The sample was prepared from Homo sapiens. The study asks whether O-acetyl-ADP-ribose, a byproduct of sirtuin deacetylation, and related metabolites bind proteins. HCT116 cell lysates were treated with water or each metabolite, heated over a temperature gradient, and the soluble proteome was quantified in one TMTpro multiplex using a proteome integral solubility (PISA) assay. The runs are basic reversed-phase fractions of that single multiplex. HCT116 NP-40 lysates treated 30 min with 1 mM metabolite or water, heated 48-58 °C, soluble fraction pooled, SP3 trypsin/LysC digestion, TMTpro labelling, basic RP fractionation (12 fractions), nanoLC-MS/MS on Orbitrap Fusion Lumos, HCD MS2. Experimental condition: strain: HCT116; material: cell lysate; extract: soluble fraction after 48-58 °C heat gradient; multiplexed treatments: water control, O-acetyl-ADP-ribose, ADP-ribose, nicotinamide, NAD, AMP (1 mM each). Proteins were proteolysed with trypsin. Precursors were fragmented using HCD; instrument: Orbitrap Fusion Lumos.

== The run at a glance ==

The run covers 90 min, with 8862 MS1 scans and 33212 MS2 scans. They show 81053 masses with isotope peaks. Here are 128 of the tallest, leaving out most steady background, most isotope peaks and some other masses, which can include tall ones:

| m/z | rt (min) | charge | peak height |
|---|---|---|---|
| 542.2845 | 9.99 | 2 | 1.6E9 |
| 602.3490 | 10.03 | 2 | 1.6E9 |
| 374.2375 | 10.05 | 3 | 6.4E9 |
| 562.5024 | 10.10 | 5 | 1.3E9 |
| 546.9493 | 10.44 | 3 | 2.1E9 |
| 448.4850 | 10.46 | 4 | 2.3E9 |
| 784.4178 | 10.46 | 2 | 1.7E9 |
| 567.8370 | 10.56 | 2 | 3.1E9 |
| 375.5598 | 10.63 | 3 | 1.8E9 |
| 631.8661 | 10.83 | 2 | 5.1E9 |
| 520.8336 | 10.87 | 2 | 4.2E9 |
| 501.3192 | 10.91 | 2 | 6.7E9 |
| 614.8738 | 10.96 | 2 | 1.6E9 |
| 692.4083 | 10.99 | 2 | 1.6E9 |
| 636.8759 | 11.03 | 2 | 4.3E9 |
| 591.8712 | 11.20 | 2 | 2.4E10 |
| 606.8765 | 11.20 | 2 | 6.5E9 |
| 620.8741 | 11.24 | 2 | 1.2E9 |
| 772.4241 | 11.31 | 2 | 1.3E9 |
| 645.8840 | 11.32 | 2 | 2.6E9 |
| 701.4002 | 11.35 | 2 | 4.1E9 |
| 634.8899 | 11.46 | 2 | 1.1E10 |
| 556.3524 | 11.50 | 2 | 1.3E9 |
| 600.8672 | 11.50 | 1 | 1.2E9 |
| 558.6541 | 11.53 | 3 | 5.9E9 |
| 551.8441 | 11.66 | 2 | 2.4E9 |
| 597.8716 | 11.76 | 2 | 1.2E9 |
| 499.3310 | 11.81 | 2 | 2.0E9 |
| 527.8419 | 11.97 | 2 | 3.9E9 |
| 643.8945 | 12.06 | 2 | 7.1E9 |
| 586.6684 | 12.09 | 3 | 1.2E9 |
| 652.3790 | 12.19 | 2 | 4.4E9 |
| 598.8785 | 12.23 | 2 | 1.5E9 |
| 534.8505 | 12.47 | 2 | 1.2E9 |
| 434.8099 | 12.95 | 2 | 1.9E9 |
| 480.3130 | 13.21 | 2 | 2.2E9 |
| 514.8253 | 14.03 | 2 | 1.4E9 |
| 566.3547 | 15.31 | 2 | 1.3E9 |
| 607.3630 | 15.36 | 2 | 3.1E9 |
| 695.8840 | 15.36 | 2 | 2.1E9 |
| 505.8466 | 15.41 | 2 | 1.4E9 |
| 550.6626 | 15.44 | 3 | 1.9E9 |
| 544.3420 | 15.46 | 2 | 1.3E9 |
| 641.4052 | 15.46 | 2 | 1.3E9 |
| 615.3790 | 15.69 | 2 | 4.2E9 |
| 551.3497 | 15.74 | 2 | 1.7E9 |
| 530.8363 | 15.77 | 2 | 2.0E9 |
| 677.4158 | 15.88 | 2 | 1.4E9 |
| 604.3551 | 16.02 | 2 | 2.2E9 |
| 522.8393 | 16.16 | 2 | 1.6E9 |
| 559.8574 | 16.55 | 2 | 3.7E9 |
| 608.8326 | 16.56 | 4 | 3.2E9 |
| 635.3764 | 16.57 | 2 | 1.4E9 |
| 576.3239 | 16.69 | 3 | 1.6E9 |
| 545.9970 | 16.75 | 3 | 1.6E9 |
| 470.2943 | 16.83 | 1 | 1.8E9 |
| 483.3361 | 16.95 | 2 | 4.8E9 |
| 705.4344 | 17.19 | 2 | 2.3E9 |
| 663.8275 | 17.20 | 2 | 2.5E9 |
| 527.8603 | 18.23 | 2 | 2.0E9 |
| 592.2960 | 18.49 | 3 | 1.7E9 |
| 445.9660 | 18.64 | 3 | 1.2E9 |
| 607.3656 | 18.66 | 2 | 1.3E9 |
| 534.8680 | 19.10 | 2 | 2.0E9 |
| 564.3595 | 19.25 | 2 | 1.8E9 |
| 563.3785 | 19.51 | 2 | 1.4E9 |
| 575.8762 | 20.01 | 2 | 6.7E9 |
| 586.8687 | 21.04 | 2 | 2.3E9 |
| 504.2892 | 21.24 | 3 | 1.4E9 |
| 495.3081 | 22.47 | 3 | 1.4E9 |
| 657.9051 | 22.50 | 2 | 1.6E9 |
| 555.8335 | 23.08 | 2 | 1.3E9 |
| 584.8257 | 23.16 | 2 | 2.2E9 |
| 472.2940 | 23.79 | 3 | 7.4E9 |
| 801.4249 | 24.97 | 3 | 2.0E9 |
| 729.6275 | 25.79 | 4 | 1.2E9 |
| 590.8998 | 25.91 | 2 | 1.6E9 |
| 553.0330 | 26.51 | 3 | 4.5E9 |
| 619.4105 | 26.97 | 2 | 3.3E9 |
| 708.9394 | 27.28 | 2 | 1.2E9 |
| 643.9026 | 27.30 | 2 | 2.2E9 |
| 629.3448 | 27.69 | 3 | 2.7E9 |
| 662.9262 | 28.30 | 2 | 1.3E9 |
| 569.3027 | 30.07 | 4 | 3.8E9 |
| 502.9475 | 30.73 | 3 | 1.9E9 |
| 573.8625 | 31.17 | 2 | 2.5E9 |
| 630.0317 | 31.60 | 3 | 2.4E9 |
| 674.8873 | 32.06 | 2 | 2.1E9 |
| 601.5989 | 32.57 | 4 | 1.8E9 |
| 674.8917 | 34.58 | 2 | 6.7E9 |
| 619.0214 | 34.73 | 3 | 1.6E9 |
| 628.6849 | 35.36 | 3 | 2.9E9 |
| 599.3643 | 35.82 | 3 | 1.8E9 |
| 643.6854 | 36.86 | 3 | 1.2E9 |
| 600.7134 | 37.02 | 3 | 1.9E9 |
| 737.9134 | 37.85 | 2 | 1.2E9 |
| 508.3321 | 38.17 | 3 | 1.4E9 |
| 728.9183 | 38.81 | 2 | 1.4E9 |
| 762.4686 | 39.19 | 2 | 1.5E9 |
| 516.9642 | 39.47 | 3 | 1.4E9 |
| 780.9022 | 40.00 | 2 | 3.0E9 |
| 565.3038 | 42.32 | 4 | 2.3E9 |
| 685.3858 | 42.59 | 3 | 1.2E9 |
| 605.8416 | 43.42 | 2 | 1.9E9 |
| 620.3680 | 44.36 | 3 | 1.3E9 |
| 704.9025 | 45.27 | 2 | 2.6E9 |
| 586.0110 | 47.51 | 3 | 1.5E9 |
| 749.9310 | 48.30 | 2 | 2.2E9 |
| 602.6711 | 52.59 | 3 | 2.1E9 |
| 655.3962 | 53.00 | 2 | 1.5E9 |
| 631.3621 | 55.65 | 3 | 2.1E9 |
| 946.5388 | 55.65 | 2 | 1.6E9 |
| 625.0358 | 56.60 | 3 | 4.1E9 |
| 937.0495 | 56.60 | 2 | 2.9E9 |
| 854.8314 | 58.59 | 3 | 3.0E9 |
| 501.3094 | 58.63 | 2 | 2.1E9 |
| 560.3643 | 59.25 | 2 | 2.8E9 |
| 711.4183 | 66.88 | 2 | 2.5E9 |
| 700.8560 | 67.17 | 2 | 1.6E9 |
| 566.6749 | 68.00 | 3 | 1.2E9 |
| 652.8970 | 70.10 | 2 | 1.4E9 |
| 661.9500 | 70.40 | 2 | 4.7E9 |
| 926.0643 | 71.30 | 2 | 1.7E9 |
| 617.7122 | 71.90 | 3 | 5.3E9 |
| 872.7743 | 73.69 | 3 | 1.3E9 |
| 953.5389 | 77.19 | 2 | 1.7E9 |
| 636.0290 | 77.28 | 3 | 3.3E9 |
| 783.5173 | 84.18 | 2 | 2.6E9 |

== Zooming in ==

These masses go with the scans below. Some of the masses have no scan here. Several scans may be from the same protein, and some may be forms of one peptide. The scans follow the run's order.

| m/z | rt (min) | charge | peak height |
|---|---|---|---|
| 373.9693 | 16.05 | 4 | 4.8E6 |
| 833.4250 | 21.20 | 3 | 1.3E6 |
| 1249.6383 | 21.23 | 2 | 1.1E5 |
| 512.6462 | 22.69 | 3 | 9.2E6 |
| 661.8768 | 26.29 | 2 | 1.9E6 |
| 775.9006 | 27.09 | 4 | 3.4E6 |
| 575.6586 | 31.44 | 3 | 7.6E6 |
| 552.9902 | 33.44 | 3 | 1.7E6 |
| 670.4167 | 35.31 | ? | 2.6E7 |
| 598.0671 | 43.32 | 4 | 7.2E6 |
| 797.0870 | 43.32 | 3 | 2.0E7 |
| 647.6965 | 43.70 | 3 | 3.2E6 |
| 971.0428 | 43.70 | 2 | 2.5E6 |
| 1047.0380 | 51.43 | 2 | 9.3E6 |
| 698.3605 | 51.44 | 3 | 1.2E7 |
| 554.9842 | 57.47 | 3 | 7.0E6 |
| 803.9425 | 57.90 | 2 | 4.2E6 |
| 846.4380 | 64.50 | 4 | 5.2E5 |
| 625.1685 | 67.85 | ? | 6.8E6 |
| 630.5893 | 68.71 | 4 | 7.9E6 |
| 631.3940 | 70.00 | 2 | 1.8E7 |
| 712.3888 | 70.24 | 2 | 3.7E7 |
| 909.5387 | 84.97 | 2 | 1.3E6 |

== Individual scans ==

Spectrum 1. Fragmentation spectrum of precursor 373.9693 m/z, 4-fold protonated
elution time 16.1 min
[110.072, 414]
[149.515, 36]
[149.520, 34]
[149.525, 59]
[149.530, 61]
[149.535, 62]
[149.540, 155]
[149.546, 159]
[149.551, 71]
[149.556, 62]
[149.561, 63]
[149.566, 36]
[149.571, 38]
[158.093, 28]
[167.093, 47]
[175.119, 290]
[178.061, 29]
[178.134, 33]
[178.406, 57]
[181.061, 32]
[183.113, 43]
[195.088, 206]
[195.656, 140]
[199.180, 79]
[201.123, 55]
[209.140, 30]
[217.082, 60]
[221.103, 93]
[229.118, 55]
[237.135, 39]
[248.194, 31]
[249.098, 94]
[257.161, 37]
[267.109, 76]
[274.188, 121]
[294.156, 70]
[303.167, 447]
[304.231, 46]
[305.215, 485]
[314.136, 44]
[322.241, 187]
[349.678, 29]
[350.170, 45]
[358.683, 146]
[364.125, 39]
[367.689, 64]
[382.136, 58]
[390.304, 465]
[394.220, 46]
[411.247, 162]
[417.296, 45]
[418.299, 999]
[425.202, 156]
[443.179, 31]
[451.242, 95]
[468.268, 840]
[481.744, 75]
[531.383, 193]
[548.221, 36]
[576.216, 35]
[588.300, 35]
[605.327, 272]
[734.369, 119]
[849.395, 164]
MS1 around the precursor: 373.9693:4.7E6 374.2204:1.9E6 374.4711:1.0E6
Top hit: [TMTpro]-ILLDEHGHVR (very strong, 99%)
Protein: Beta-adrenergic receptor kinase 1 (GRK2, P25098)
Fragment annotation: 175.119 is y1, 274.188 is y2, 411.247 is y3, 468.268 is y4, 605.327 is y5, 303.167 is y5^2, 734.369 is y6, 367.689 is y6^2, 849.395 is y7, 425.202 is y7^2, 481.744 is y8^2, 418.299 is b1, 531.383 is b2, 158.093 is y1-NH3, 257.161 is y2-NH3, 394.220 is y3-NH3, 451.242 is y4-NH3, 588.300 is y5-NH3, 358.683 is y6-H2O^2, 390.304 is a1, 167.093 is HG-CO internal, 195.088 is HG internal, 201.123 is LD-CO internal, 209.140 is HV-CO internal, 229.118 is LD internal, 237.135 is HV internal, 249.098 is EH-H2O internal, 267.109 is EH internal, 294.156 is GHV internal, 364.125 is DEH-H2O internal, 382.136 is DEH internal, 110.072 is immonium H, 305.215 is cleaved tag

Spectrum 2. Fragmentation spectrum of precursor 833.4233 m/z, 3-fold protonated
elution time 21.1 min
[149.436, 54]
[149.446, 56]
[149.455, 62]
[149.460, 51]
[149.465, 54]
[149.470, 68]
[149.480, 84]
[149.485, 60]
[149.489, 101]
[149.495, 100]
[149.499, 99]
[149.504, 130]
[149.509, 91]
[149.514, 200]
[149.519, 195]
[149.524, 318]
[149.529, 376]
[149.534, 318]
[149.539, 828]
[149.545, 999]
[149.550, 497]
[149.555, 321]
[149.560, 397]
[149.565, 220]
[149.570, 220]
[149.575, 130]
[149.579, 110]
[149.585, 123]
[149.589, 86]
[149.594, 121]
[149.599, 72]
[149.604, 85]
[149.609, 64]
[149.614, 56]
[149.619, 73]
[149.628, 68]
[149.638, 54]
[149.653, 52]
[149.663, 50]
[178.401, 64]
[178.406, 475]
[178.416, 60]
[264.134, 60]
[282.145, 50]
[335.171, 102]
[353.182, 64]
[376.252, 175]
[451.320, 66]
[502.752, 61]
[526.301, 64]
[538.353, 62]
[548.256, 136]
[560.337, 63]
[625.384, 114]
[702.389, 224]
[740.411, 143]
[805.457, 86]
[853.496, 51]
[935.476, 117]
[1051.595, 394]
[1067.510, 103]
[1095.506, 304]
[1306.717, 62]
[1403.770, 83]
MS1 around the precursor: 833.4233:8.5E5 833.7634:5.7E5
Top hit: [TMTpro]-APSSSSNC[Carbamidomethyl]PPSAPTLDSSK[TMTpro] (strong, 90%)
Protein: AF4/FMR2 family member 4 (AFF4, Q9UHB7)
Fragment annotation: 451.320 is y1, 538.353 is y2, 625.384 is y3, 740.411 is y4, 853.496 is y5, 1051.595 is y7, 526.301 is y7^2, 1306.717 is y10, 1403.770 is y11, 702.389 is y11^2, 376.252 is b1, 560.337 is b3, 935.476 is b7, 1095.506 is b8, 1067.510 is a8

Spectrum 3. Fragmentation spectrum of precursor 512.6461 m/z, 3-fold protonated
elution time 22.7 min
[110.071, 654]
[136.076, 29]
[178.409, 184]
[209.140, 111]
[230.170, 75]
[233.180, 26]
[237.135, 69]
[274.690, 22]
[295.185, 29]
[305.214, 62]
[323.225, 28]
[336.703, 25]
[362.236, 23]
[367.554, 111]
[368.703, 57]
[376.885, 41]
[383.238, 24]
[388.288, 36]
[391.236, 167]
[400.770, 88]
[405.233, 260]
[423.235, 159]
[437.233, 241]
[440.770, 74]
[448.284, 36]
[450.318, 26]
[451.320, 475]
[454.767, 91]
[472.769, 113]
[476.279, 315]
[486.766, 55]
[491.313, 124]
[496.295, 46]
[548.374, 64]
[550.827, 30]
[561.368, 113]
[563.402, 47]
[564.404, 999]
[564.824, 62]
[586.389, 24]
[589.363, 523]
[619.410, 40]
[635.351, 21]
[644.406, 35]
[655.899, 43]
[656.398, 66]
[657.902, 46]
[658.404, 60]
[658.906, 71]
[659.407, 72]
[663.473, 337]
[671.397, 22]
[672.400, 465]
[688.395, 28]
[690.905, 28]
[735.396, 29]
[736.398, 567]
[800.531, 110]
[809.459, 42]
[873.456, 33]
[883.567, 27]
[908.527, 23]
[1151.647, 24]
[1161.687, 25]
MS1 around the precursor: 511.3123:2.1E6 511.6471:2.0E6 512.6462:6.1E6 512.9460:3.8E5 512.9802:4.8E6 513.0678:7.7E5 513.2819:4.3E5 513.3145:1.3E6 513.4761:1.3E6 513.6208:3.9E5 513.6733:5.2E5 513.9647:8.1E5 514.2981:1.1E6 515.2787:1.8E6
Top hit: [TMTpro]-GNLM[Oxidation]HVLK[TMTpro] (very strong, 99%)
Protein: Receptor-interacting serine/threonine-protein kinase 1 (RIPK1, Q13546)
Fragment annotation: 451.320 is y1, 564.404 is y2, 663.473 is y3, 800.531 is y4, 400.770 is y4^2, 362.236 is b1, 476.279 is b2, 589.363 is b3, 736.398 is b4, 873.456 is b5, 437.233 is b5^2, 486.766 is b6^2, 883.567 is y5-CH4SO, 672.400 is b4-CH4SO, 809.459 is b5-CH4SO, 908.527 is b6-CH4SO, 448.284 is a2, 561.368 is a3, 491.313 is prec-CH4SO^3, 209.140 is HV-CO internal, 237.135 is HV internal, 110.071 is immonium H, 305.214 is cleaved tag

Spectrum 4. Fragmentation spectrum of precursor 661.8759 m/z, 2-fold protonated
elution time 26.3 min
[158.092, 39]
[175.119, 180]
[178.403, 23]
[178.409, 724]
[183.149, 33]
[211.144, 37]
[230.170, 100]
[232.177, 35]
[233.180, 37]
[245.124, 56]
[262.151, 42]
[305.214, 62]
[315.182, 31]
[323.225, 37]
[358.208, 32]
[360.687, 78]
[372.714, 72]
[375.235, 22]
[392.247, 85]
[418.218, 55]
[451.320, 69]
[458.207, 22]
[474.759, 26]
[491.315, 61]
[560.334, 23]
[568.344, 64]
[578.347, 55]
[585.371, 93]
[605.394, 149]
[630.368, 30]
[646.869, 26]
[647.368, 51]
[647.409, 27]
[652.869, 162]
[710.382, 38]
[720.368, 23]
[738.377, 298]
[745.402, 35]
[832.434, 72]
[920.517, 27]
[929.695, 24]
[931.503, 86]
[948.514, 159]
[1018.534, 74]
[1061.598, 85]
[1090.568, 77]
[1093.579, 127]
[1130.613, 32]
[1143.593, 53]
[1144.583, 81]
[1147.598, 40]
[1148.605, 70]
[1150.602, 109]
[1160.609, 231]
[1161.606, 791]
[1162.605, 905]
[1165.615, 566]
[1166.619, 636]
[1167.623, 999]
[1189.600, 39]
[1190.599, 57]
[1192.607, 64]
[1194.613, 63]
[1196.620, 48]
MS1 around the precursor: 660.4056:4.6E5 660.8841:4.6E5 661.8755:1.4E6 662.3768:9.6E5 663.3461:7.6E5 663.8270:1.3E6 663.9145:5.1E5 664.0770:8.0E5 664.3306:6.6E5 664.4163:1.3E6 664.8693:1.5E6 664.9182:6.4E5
Top hit: [TMTpro]-SVSC[Carbamidomethyl]PLLSR (very strong, 99%)
Protein: Epidermal growth factor receptor kinase substrate 8-like protein 2 (EPS8L2, Q9H6S3)
Fragment annotation: 175.119 is y1, 262.151 is y2, 375.235 is y3, 585.371 is y5, 745.402 is y6, 832.434 is y7, 931.503 is y8, 392.247 is b1, 491.315 is b2, 578.347 is b3, 738.377 is b4, 948.514 is b6, 1061.598 is b7, 158.092 is y1-NH3, 245.124 is y2-NH3, 358.208 is y3-NH3, 568.344 is y5-NH3, 560.334 is b3-H2O, 720.368 is b4-H2O, 1130.613 is b8-H2O, 710.382 is a4, 920.517 is a6, 652.869 is prec-H2O^2, 305.214 is cleaved tag

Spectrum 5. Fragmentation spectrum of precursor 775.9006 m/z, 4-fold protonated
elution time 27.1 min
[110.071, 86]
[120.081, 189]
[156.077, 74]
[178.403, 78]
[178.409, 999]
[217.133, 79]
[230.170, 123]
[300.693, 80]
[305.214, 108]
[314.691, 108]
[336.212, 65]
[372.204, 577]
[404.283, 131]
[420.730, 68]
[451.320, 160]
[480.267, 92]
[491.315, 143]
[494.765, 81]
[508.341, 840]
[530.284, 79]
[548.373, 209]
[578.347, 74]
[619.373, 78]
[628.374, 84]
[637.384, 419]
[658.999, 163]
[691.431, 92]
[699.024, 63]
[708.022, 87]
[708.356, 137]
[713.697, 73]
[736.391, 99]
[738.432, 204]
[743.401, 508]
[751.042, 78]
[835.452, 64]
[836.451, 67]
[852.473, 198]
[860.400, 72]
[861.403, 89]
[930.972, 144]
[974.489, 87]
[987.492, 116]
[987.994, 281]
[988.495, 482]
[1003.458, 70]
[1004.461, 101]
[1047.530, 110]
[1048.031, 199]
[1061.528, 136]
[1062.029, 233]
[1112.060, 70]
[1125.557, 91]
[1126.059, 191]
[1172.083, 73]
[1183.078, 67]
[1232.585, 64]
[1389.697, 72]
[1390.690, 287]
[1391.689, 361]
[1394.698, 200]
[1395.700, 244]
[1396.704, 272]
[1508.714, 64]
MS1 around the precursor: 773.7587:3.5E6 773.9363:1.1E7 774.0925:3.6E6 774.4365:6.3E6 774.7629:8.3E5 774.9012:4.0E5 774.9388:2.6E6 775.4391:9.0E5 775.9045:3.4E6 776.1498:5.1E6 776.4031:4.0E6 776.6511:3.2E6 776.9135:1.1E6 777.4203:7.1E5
Top hit: [TMTpro]-VSHDPFAQQRPYENFQNTEGK[TMTpro] (very strong, 99%)
Protein: Receptor-interacting serine/threonine-protein kinase 1 (RIPK1, Q13546)
Fragment annotation: 451.320 is y1, 508.341 is y2, 637.384 is y3, 738.432 is y4, 852.473 is y5, 404.283 is b1, 491.315 is b2, 628.374 is b3, 314.691 is b3^2, 743.401 is b4, 372.204 is b4^2, 420.730 is b5^2, 987.492 is b14^2, 619.373 is y3-H2O, 835.452 is y5-NH3, 110.071 is immonium H, 120.081 is immonium F, 305.214 is cleaved tag, 836.451 is y5-NH3 13C

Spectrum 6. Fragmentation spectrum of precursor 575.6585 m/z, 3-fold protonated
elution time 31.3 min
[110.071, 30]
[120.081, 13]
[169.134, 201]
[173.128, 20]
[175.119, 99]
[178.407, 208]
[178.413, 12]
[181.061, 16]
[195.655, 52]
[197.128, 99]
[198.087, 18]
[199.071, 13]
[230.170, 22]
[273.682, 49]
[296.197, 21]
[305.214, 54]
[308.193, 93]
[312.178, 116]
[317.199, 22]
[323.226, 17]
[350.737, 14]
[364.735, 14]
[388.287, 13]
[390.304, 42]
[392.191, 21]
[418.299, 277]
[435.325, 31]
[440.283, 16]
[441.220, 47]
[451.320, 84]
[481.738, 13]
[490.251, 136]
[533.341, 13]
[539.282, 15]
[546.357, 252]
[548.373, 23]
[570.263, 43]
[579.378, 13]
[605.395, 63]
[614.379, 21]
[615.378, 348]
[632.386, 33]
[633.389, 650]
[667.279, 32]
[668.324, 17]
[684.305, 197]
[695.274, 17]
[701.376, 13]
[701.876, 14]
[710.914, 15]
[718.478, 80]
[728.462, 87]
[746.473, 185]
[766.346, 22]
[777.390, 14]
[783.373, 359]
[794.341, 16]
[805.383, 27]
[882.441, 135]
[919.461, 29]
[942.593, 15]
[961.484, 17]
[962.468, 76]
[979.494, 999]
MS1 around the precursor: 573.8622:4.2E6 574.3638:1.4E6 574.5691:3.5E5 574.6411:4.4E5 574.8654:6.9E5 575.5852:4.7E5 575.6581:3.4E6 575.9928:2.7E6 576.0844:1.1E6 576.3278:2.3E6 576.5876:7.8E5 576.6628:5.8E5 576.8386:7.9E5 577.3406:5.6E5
Top hit: [TMTpro]-IQSIPVVNEEHR (very strong, 99%)
Protein: Condensin complex subunit 3 (NCAPG, Q9BPX3)
Fragment annotation: 175.119 is y1, 312.178 is y2, 441.220 is y3, 570.263 is y4, 684.305 is y5, 783.373 is y6, 392.191 is y6^2, 882.441 is y7, 979.494 is y8, 490.251 is y8^2, 418.299 is b1, 546.357 is b2, 633.389 is b3, 746.473 is b4, 942.593 is b6, 667.279 is y5-NH3, 766.346 is y6-NH3, 961.484 is y8-H2O, 962.468 is y8-NH3, 481.738 is y8-NH3^2, 615.378 is b3-H2O, 728.462 is b4-H2O, 390.304 is a1, 605.395 is a3, 718.478 is a4, 169.134 is PV-CO internal, 197.128 is PV internal, 296.197 is PVV internal, 539.282 is PVVNE internal, 668.324 is PVVNEE internal, 110.071 is immonium H, 305.214 is cleaved tag

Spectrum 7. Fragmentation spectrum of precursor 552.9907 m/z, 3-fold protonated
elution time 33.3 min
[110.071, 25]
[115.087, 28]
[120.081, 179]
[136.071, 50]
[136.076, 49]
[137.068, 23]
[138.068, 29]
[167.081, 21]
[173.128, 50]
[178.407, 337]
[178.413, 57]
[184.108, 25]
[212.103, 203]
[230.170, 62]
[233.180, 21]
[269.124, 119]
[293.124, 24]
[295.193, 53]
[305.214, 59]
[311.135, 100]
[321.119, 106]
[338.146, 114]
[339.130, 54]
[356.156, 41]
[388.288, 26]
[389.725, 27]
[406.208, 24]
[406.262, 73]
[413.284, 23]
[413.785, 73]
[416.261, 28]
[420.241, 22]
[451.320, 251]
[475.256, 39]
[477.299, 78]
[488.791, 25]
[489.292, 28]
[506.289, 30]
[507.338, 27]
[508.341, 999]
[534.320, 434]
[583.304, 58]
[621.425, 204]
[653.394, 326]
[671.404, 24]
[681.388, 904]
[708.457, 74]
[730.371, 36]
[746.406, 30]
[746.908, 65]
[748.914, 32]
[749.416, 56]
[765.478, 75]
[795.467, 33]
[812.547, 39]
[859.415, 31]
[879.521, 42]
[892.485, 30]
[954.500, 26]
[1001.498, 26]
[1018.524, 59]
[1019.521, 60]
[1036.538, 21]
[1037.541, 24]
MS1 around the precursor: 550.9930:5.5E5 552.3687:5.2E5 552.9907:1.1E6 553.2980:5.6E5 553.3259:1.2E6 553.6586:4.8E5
Top hit: [TMTpro]-TAGFPNGSLGK[TMTpro] (very strong, 99%)
Protein: G-protein coupled receptor family C group 5 member B (GPRC5B, Q9NZH0)
Fragment annotation: 451.320 is y1, 508.341 is y2, 621.425 is y3, 708.457 is y4, 765.478 is y5, 879.521 is y6, 488.791 is y7^2, 406.262 is b1, 477.299 is b2, 534.320 is b3, 681.388 is b4, 892.485 is b6, 1036.538 is b8, 1018.524 is b8-H2O, 653.394 is a4, 184.108 is PN-CO internal, 212.103 is PN internal, 269.124 is PNG internal, 356.156 is PNGS internal, 120.081 is immonium F, 305.214 is cleaved tag, 489.292 is y7^2 13C, 1019.521 is b8-H2O 13C, 1037.541 is b8 13C

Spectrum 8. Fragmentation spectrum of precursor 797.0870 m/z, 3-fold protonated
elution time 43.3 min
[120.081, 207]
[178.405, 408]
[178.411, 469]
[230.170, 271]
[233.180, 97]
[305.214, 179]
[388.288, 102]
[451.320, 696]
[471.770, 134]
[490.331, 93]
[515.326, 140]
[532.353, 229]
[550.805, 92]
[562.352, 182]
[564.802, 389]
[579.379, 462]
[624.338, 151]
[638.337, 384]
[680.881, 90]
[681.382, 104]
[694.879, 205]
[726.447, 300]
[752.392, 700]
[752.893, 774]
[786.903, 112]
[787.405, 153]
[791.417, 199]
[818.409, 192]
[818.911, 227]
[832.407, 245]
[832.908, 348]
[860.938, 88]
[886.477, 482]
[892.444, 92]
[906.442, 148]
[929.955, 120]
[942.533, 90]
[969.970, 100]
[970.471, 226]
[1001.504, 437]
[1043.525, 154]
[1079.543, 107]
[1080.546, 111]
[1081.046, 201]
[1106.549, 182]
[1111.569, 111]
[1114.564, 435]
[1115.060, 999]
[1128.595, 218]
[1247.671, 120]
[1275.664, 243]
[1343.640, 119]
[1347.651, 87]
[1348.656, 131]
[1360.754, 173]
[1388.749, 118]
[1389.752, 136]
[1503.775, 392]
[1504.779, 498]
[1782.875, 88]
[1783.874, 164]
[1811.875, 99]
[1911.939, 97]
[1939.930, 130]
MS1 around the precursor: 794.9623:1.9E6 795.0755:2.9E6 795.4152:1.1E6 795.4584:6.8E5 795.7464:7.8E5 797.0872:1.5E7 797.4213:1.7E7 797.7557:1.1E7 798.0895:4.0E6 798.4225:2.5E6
Top hit: [TMTpro]-ARPPSEGEFIDC[Carbamidomethyl]FQK[TMTpro] (very strong, 99%)
Protein: Epidermal growth factor receptor kinase substrate 8-like protein 2 (EPS8L2, Q9H6S3)
Fragment annotation: 451.320 is y1, 579.379 is y2, 886.477 is y4, 1001.504 is y5, 532.353 is b2, 942.533 is b6, 471.770 is b6^2, 1128.595 is b8, 564.802 is b8^2, 1275.664 is b9, 638.337 is b9^2, 1388.749 is b10, 694.879 is b10^2, 1503.775 is b11, 752.392 is b11^2, 832.407 is b12^2, 969.970 is b14^2, 562.352 is y2-NH3, 515.326 is b2-NH3, 1111.569 is b8-NH3, 1247.671 is a9, 1360.754 is a10, 791.417 is prec-NH3^3, 120.081 is immonium F, 305.214 is cleaved tag, 752.893 is b11^2 13C, 832.908 is b12^2 13C, 970.471 is b14^2 13C, 1389.752 is b10 13C, 1504.779 is b11 13C

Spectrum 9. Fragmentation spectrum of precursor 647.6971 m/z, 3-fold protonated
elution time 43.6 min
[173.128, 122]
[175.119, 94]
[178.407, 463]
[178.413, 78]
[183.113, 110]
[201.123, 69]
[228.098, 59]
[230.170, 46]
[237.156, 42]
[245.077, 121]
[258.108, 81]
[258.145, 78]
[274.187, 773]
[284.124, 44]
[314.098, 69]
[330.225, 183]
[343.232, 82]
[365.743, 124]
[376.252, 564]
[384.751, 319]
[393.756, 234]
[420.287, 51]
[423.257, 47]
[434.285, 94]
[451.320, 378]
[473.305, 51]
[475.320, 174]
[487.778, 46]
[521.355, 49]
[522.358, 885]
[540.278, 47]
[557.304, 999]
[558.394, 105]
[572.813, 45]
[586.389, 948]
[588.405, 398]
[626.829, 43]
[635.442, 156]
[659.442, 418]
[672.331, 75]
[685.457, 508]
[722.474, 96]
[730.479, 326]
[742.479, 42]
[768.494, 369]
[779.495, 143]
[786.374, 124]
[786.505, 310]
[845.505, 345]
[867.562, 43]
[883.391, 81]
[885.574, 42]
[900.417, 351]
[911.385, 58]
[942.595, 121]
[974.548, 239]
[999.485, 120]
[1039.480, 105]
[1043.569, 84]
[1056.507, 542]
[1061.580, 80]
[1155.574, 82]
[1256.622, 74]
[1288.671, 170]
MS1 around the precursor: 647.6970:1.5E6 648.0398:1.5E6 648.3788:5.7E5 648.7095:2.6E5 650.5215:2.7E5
Top hit: [TMTpro]-APIVTVGVNNDPADVR (very strong, 99%)
Protein: Condensin complex subunit 3 (NCAPG, Q9BPX3)
Fragment annotation: 175.119 is y1, 274.187 is y2, 557.304 is y5, 672.331 is y6, 786.374 is y7, 900.417 is y8, 999.485 is y9, 1056.507 is y10, 1155.574 is y11, 1256.622 is y12, 376.252 is b1, 473.305 is b2, 586.389 is b3, 685.457 is b4, 786.505 is b5, 885.574 is b6, 942.595 is b7, 540.278 is y5-NH3, 883.391 is y8-NH3, 1039.480 is y10-NH3, 768.494 is b5-H2O, 867.562 is b6-H2O, 558.394 is a3, 173.128 is VT-CO internal, 183.113 is VT-H2O internal, 201.123 is VT internal, 258.145 is TVG internal, 284.124 is DPA internal

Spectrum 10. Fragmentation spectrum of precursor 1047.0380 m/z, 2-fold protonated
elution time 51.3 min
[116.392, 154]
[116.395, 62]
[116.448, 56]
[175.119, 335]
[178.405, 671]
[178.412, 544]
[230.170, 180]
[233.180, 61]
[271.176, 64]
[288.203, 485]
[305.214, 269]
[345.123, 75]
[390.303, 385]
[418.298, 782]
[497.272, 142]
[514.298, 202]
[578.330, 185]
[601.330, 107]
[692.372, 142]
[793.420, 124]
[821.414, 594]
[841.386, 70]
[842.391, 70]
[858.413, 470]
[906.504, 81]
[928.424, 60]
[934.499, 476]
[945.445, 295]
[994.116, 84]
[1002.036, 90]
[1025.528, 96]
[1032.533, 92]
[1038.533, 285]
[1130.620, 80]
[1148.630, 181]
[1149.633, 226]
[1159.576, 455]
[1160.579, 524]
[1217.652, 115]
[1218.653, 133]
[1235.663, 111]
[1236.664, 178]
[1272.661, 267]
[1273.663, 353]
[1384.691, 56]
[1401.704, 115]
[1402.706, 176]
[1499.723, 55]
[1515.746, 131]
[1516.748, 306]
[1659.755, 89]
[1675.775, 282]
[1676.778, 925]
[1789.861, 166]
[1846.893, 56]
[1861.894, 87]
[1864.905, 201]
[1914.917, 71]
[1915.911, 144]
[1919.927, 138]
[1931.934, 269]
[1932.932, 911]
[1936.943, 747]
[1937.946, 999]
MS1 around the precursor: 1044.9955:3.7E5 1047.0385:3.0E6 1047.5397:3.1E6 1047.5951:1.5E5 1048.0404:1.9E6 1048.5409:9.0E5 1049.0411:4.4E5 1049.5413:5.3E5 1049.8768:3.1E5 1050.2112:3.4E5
Top hit: [TMTpro]-IC[Carbamidomethyl]NEILTSPC[Carbamidomethyl]SPEIR (very strong, 99%)
Protein: Condensin complex subunit 3 (NCAPG, Q9BPX3)
Fragment annotation: 175.119 is y1, 288.203 is y2, 514.298 is y4, 601.330 is y5, 858.413 is y7, 945.445 is y8, 1159.576 is y10, 1272.661 is y11, 1401.704 is y12, 1515.746 is y13, 1675.775 is y14, 418.298 is b1, 578.330 is b2, 692.372 is b3, 821.414 is b4, 934.499 is b5, 1148.630 is b7, 1235.663 is b8, 271.176 is y2-NH3, 497.272 is y4-NH3, 841.386 is y7-NH3, 928.424 is y8-NH3, 1130.620 is b7-H2O, 1217.652 is b8-H2O, 390.303 is a1, 793.420 is a4, 906.504 is a5, 1038.533 is prec-NH3^2, 345.123 is SPC[Carbamidomethyl] internal, 305.214 is cleaved tag, 842.391 is y7-NH3 13C, 1149.633 is b7 13C, 1160.579 is y10 13C, 1218.653 is b8-H2O 13C, 1273.663 is y11 13C, 1402.706 is y12 13C

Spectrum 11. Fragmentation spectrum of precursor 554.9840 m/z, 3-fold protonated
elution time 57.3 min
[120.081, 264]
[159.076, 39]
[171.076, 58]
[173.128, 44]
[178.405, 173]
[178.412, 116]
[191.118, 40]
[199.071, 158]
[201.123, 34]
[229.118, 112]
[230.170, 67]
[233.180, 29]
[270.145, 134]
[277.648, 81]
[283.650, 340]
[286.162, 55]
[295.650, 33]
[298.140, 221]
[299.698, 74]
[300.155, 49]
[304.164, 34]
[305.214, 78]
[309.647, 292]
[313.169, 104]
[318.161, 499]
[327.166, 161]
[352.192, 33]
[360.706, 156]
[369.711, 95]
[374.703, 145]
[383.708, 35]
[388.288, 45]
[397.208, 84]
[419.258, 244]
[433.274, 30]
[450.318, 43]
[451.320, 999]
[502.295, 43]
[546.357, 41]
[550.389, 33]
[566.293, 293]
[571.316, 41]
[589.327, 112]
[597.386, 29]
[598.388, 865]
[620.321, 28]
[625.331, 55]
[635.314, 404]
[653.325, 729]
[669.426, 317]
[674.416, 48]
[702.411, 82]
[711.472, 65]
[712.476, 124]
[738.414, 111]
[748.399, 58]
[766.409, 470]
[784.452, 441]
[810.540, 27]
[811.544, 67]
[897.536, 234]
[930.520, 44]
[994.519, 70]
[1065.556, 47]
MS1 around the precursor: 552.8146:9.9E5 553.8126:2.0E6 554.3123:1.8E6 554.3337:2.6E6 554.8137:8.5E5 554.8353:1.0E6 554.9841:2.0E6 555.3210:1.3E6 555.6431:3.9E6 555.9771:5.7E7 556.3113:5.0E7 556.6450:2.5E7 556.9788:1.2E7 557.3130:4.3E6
Top hit: [TMTpro]-NM[Oxidation]SIIDAFK[TMTpro] (very strong, 99%)
Protein: Double-strand break repair protein MRE11 (MRE11, P49959)
Fragment annotation: 451.320 is y1, 598.388 is y2, 299.698 is y2^2, 669.426 is y3, 784.452 is y4, 897.536 is y5, 419.258 is b1, 566.293 is b2, 653.325 is b3, 766.409 is b4, 994.519 is b6, 1065.556 is b7, 502.295 is b2-CH4SO, 589.327 is b3-CH4SO, 635.314 is b3-H2O, 702.411 is b4-CH4SO, 748.399 is b4-H2O, 930.520 is b6-CH4SO, 625.331 is a3, 738.414 is a4, 173.128 is SI-CO internal, 201.123 is SI internal, 229.118 is ID internal, 300.155 is IDA internal, 120.081 is immonium F, 305.214 is cleaved tag

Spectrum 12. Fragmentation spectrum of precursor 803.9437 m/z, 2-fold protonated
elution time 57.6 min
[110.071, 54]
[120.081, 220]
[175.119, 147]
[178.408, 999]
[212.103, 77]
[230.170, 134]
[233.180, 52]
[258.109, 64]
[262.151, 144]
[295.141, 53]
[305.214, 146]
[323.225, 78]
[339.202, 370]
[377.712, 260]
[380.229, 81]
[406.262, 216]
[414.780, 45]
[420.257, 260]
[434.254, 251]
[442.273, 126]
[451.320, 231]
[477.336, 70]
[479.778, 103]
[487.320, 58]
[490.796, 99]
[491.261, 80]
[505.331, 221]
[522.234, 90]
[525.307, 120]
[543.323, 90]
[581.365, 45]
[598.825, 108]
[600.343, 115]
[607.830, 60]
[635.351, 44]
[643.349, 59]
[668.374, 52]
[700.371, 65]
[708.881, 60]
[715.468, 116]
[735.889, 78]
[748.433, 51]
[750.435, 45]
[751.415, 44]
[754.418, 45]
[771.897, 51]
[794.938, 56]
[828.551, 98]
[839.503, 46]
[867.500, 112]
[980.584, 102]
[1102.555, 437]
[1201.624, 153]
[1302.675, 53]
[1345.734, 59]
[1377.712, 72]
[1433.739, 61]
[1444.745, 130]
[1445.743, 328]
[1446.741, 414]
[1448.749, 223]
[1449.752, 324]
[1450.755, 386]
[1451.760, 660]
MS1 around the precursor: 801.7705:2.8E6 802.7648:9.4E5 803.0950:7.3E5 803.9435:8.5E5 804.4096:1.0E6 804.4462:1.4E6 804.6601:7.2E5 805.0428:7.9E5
Top hit: [TMTpro]-TVPLIQEMESR (very strong, 99%)
Protein: Protein NipSnap homolog 2 (NIPSNAP2, O75323)
Fragment annotation: 175.119 is y1, 262.151 is y2, 522.234 is y4, 1102.555 is y9, 1201.624 is y10, 406.262 is b1, 505.331 is b2, 715.468 is b4, 828.551 is b5, 1345.734 is b9, 487.320 is b2-H2O, 477.336 is a2, 794.938 is prec-H2O^2, 305.214 is cleaved tag

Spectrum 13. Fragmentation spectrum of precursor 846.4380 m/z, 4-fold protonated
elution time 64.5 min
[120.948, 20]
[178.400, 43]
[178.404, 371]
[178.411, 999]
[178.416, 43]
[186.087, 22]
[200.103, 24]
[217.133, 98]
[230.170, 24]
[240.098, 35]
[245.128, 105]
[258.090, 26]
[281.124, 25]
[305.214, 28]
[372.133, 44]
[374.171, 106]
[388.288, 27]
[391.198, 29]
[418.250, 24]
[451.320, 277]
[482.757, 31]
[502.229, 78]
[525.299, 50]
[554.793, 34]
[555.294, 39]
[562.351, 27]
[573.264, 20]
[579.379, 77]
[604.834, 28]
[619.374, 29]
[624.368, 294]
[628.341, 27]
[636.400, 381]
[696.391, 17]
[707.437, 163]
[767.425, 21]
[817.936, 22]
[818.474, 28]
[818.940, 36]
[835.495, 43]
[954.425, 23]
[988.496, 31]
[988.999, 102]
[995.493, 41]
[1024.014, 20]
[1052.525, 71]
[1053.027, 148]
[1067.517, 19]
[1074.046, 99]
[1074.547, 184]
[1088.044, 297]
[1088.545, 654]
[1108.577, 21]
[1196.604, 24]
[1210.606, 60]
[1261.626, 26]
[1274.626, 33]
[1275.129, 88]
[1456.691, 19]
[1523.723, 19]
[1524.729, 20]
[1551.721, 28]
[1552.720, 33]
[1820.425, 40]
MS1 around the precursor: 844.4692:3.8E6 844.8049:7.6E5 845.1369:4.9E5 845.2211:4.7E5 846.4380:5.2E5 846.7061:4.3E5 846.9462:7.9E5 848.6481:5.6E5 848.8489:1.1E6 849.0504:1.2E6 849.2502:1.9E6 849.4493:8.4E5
Top hit: [TMTpro]-GYVPC[Carbamidomethyl]NILGEARPEDAGAPFEQAGQK[TMTpro] (very strong, 99%)
Protein: Epidermal growth factor receptor kinase substrate 8-like protein 2 (EPS8L2, Q9H6S3)
Fragment annotation: 451.320 is y1, 579.379 is y2, 636.400 is y3, 707.437 is y4, 835.495 is y5, 418.250 is y5^2, 604.834 is y8^2, 1053.027 is y17^2, 525.299 is b2, 624.368 is b3, 995.493 is b6, 1108.577 is b7, 817.936 is b12^2, 988.496 is b15^2, 1024.014 is b16^2, 1052.525 is b17^2, 1088.044 is b18^2, 1274.626 is b21^2, 562.351 is y2-NH3, 619.374 is y3-NH3, 818.474 is y5-NH3, 200.103 is AGA internal, 372.133 is PC[Carbamidomethyl]N internal, 374.171 is PFE internal, 502.229 is PFEQ internal, 573.264 is PFEQA internal, 305.214 is cleaved tag, 1088.545 is b18^2 13C, 1275.129 is b21^2 13C

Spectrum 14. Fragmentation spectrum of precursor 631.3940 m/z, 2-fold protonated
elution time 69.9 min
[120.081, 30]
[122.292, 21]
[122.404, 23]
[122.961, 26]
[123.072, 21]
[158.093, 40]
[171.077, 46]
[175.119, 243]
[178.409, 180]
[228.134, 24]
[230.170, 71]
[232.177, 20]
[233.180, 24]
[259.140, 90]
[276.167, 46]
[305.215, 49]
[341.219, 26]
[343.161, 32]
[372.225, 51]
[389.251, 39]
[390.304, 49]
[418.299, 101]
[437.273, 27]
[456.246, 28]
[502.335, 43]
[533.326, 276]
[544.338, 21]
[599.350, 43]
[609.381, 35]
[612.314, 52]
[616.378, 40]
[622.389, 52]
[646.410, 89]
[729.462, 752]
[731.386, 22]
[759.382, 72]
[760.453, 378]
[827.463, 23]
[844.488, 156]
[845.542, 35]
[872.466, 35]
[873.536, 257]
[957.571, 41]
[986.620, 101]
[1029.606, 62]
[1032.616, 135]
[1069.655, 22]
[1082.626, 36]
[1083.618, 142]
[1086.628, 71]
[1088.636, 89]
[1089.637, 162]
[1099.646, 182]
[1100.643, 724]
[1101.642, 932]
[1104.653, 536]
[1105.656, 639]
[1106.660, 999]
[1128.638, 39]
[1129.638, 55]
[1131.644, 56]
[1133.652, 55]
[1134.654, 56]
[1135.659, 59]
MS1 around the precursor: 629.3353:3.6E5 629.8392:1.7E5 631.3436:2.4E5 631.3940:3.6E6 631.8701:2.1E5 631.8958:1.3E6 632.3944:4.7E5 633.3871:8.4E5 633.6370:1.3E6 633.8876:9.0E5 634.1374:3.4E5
Top hit: [TMTpro]-IDLNLLTR (very strong, 99%)
Protein: AF4/FMR2 family member 4 (AFF4, Q9UHB7)
Fragment annotation: 175.119 is y1, 276.167 is y2, 389.251 is y3, 502.335 is y4, 616.378 is y5, 729.462 is y6, 844.488 is y7, 418.299 is b1, 533.326 is b2, 646.410 is b3, 760.453 is b4, 873.536 is b5, 986.620 is b6, 158.093 is y1-NH3, 259.140 is y2-NH3, 372.225 is y3-NH3, 599.350 is y5-NH3, 827.463 is y7-NH3, 1069.655 is b7-H2O, 390.304 is a1, 845.542 is a5, 622.389 is prec-H2O^2, 341.219 is LNL internal, 343.161 is DLN internal, 456.246 is DLNL internal, 305.215 is cleaved tag

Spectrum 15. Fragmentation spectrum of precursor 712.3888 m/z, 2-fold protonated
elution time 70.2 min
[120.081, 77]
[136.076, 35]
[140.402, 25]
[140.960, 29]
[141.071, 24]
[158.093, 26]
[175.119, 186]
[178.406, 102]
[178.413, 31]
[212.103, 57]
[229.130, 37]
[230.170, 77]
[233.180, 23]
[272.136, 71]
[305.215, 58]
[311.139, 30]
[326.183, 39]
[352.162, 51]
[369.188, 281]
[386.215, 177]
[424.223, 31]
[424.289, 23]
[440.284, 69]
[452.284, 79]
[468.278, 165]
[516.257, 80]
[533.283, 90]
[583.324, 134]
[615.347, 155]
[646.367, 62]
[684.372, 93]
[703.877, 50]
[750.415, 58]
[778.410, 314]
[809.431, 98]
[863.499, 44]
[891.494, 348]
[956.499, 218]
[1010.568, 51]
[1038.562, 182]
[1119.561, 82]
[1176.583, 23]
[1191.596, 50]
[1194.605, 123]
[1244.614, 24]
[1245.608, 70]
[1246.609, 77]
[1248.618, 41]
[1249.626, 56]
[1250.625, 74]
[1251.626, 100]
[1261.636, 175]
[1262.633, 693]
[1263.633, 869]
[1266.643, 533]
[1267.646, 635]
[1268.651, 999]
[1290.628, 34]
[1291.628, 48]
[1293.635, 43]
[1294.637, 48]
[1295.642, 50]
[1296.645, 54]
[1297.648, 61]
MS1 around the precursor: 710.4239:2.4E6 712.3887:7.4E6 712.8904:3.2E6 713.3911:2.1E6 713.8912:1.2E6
Top hit: [TMTpro]-YFYLFPNR (very strong, 99%)
Protein: Beta-adrenergic receptor kinase 1 (GRK2, P25098) (or a close relative)
Fragment annotation: 175.119 is y1, 386.215 is y3, 533.283 is y4, 646.367 is y5, 809.431 is y6, 956.499 is y7, 468.278 is b1, 615.347 is b2, 778.410 is b3, 891.494 is b4, 1038.562 is b5, 158.093 is y1-NH3, 272.136 is y2-NH3, 369.188 is y3-NH3, 516.257 is y4-NH3, 440.284 is a1, 750.415 is a3, 863.499 is a4, 1010.568 is a5, 703.877 is prec-NH3^2, 424.223 is FYL internal, 120.081 is immonium F, 136.076 is immonium Y, 305.215 is cleaved tag

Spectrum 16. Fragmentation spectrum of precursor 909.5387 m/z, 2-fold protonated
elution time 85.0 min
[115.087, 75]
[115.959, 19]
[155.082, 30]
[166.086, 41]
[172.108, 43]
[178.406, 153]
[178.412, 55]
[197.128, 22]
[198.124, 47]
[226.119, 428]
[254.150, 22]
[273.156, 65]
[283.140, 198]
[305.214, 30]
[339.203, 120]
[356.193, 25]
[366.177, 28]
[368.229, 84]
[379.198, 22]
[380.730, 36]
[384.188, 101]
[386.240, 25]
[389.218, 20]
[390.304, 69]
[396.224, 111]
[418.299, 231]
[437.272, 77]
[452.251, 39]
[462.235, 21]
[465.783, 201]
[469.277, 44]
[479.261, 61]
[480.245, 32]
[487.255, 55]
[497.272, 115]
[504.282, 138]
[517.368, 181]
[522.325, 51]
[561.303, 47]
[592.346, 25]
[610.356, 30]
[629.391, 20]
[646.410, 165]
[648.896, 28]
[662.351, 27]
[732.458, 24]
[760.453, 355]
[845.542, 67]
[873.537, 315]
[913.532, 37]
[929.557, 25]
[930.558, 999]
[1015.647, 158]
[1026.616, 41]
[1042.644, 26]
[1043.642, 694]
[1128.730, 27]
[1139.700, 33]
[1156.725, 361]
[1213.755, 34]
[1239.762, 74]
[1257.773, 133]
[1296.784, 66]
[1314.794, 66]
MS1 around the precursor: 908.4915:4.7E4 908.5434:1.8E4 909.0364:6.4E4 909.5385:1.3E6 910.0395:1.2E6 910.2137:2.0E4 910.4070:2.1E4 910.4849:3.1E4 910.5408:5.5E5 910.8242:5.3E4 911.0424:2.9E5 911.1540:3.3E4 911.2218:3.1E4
Top hit: [TMTpro]-IVENLGILTGPQLF (very strong, 99%)
Protein: Epidermal growth factor receptor kinase substrate 8-like protein 2 (EPS8L2, Q9H6S3)
Fragment annotation: 166.086 is y1, 504.282 is y4, 561.303 is y5, 662.351 is y6, 418.299 is b1, 517.368 is b2, 646.410 is b3, 760.453 is b4, 873.537 is b5, 930.558 is b6, 1043.642 is b7, 1156.725 is b8, 1257.773 is b9, 1314.794 is b10, 389.218 is y3-H2O, 487.255 is y4-NH3, 913.532 is b6-NH3, 1026.616 is b7-NH3, 1139.700 is b8-NH3, 1239.762 is b9-H2O, 1296.784 is b10-H2O, 390.304 is a1, 732.458 is a4, 845.542 is a5, 1015.647 is a7, 1128.730 is a8, 155.082 is GP internal, 198.124 is PQ-CO internal, 226.119 is PQ internal, 283.140 is GPQ internal, 339.203 is PQL internal, 384.188 is TGPQ internal, 396.224 is GPQL internal, 305.214 is cleaved tag

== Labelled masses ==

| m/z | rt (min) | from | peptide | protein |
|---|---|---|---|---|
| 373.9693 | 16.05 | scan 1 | [TMTpro]-ILLDEHGHVR | GRK2 |
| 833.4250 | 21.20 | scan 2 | [TMTpro]-APSSSSNC[Carbamidomethyl]PPSAPTLDSSK[TMTpro] | AFF4 |
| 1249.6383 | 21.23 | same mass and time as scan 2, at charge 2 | [TMTpro]-APSSSSNC[Carbamidomethyl]PPSAPTLDSSK[TMTpro] | AFF4 |
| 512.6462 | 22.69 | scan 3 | [TMTpro]-GNLM[Oxidation]HVLK[TMTpro] | RIPK1 |
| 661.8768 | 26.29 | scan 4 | [TMTpro]-SVSC[Carbamidomethyl]PLLSR | EPS8L2 |
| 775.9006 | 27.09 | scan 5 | [TMTpro]-VSHDPFAQQRPYENFQNTEGK[TMTpro] | RIPK1 |
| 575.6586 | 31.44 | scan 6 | [TMTpro]-IQSIPVVNEEHR | NCAPG |
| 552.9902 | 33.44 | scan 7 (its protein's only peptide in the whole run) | [TMTpro]-TAGFPNGSLGK[TMTpro] | GPRC5B (rests on one peptide) |
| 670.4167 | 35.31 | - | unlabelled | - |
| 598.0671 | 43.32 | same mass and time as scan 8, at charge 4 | [TMTpro]-ARPPSEGEFIDC[Carbamidomethyl]FQK[TMTpro] | EPS8L2 |
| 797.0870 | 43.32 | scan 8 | [TMTpro]-ARPPSEGEFIDC[Carbamidomethyl]FQK[TMTpro] | EPS8L2 |
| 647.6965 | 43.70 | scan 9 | [TMTpro]-APIVTVGVNNDPADVR | NCAPG |
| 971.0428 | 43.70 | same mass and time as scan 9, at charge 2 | [TMTpro]-APIVTVGVNNDPADVR | NCAPG |
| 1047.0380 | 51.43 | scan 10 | [TMTpro]-IC[Carbamidomethyl]NEILTSPC[Carbamidomethyl]SPEIR | NCAPG |
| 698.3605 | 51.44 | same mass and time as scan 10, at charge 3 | [TMTpro]-IC[Carbamidomethyl]NEILTSPC[Carbamidomethyl]SPEIR | NCAPG |
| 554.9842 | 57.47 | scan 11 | [TMTpro]-NM[Oxidation]SIIDAFK[TMTpro] | MRE11 |
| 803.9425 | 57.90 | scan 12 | [TMTpro]-TVPLIQEMESR | NIPSNAP2 |
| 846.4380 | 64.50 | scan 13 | [TMTpro]-GYVPC[Carbamidomethyl]NILGEARPEDAGAPFEQAGQK[TMTpro] | EPS8L2 |
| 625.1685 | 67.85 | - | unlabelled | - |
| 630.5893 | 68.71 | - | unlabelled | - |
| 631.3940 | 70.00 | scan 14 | [TMTpro]-IDLNLLTR | AFF4 |
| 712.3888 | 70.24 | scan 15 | [TMTpro]-YFYLFPNR | GRK2 (or a close relative) |
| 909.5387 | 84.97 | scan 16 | [TMTpro]-IVENLGILTGPQLF | EPS8L2 |

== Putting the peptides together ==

- Scans 1 and 15: 2 peptides of Beta-adrenergic receptor kinase 1 (GRK2, P25098). These scans cover residues 323-332 and 580-587 of its 689 residues. 1 of the peptides could also come from a close relative.
- Scans 2 and 14: 2 peptides of AF4/FMR2 family member 4 (AFF4, Q9UHB7). These scans cover residues 718-725 and 882-900 of its 1163 residues.
- Scans 3 and 5: 2 peptides of Receptor-interacting serine/threonine-protein kinase 1 (RIPK1, Q13546). These scans cover residues 98-105 and 415-435 of its 671 residues.
- Scans 4, 8, 13 and 16: 4 peptides of Epidermal growth factor receptor kinase substrate 8-like protein 2 (EPS8L2, Q9H6S3). These scans cover residues 306-320, 366-374, 539-564 and 646-659 of its 715 residues.
- Scans 6, 9 and 10: 3 peptides of Condensin complex subunit 3 (NCAPG, Q9BPX3). These scans cover residues 375-386, 471-486 and 834-848 of its 1015 residues.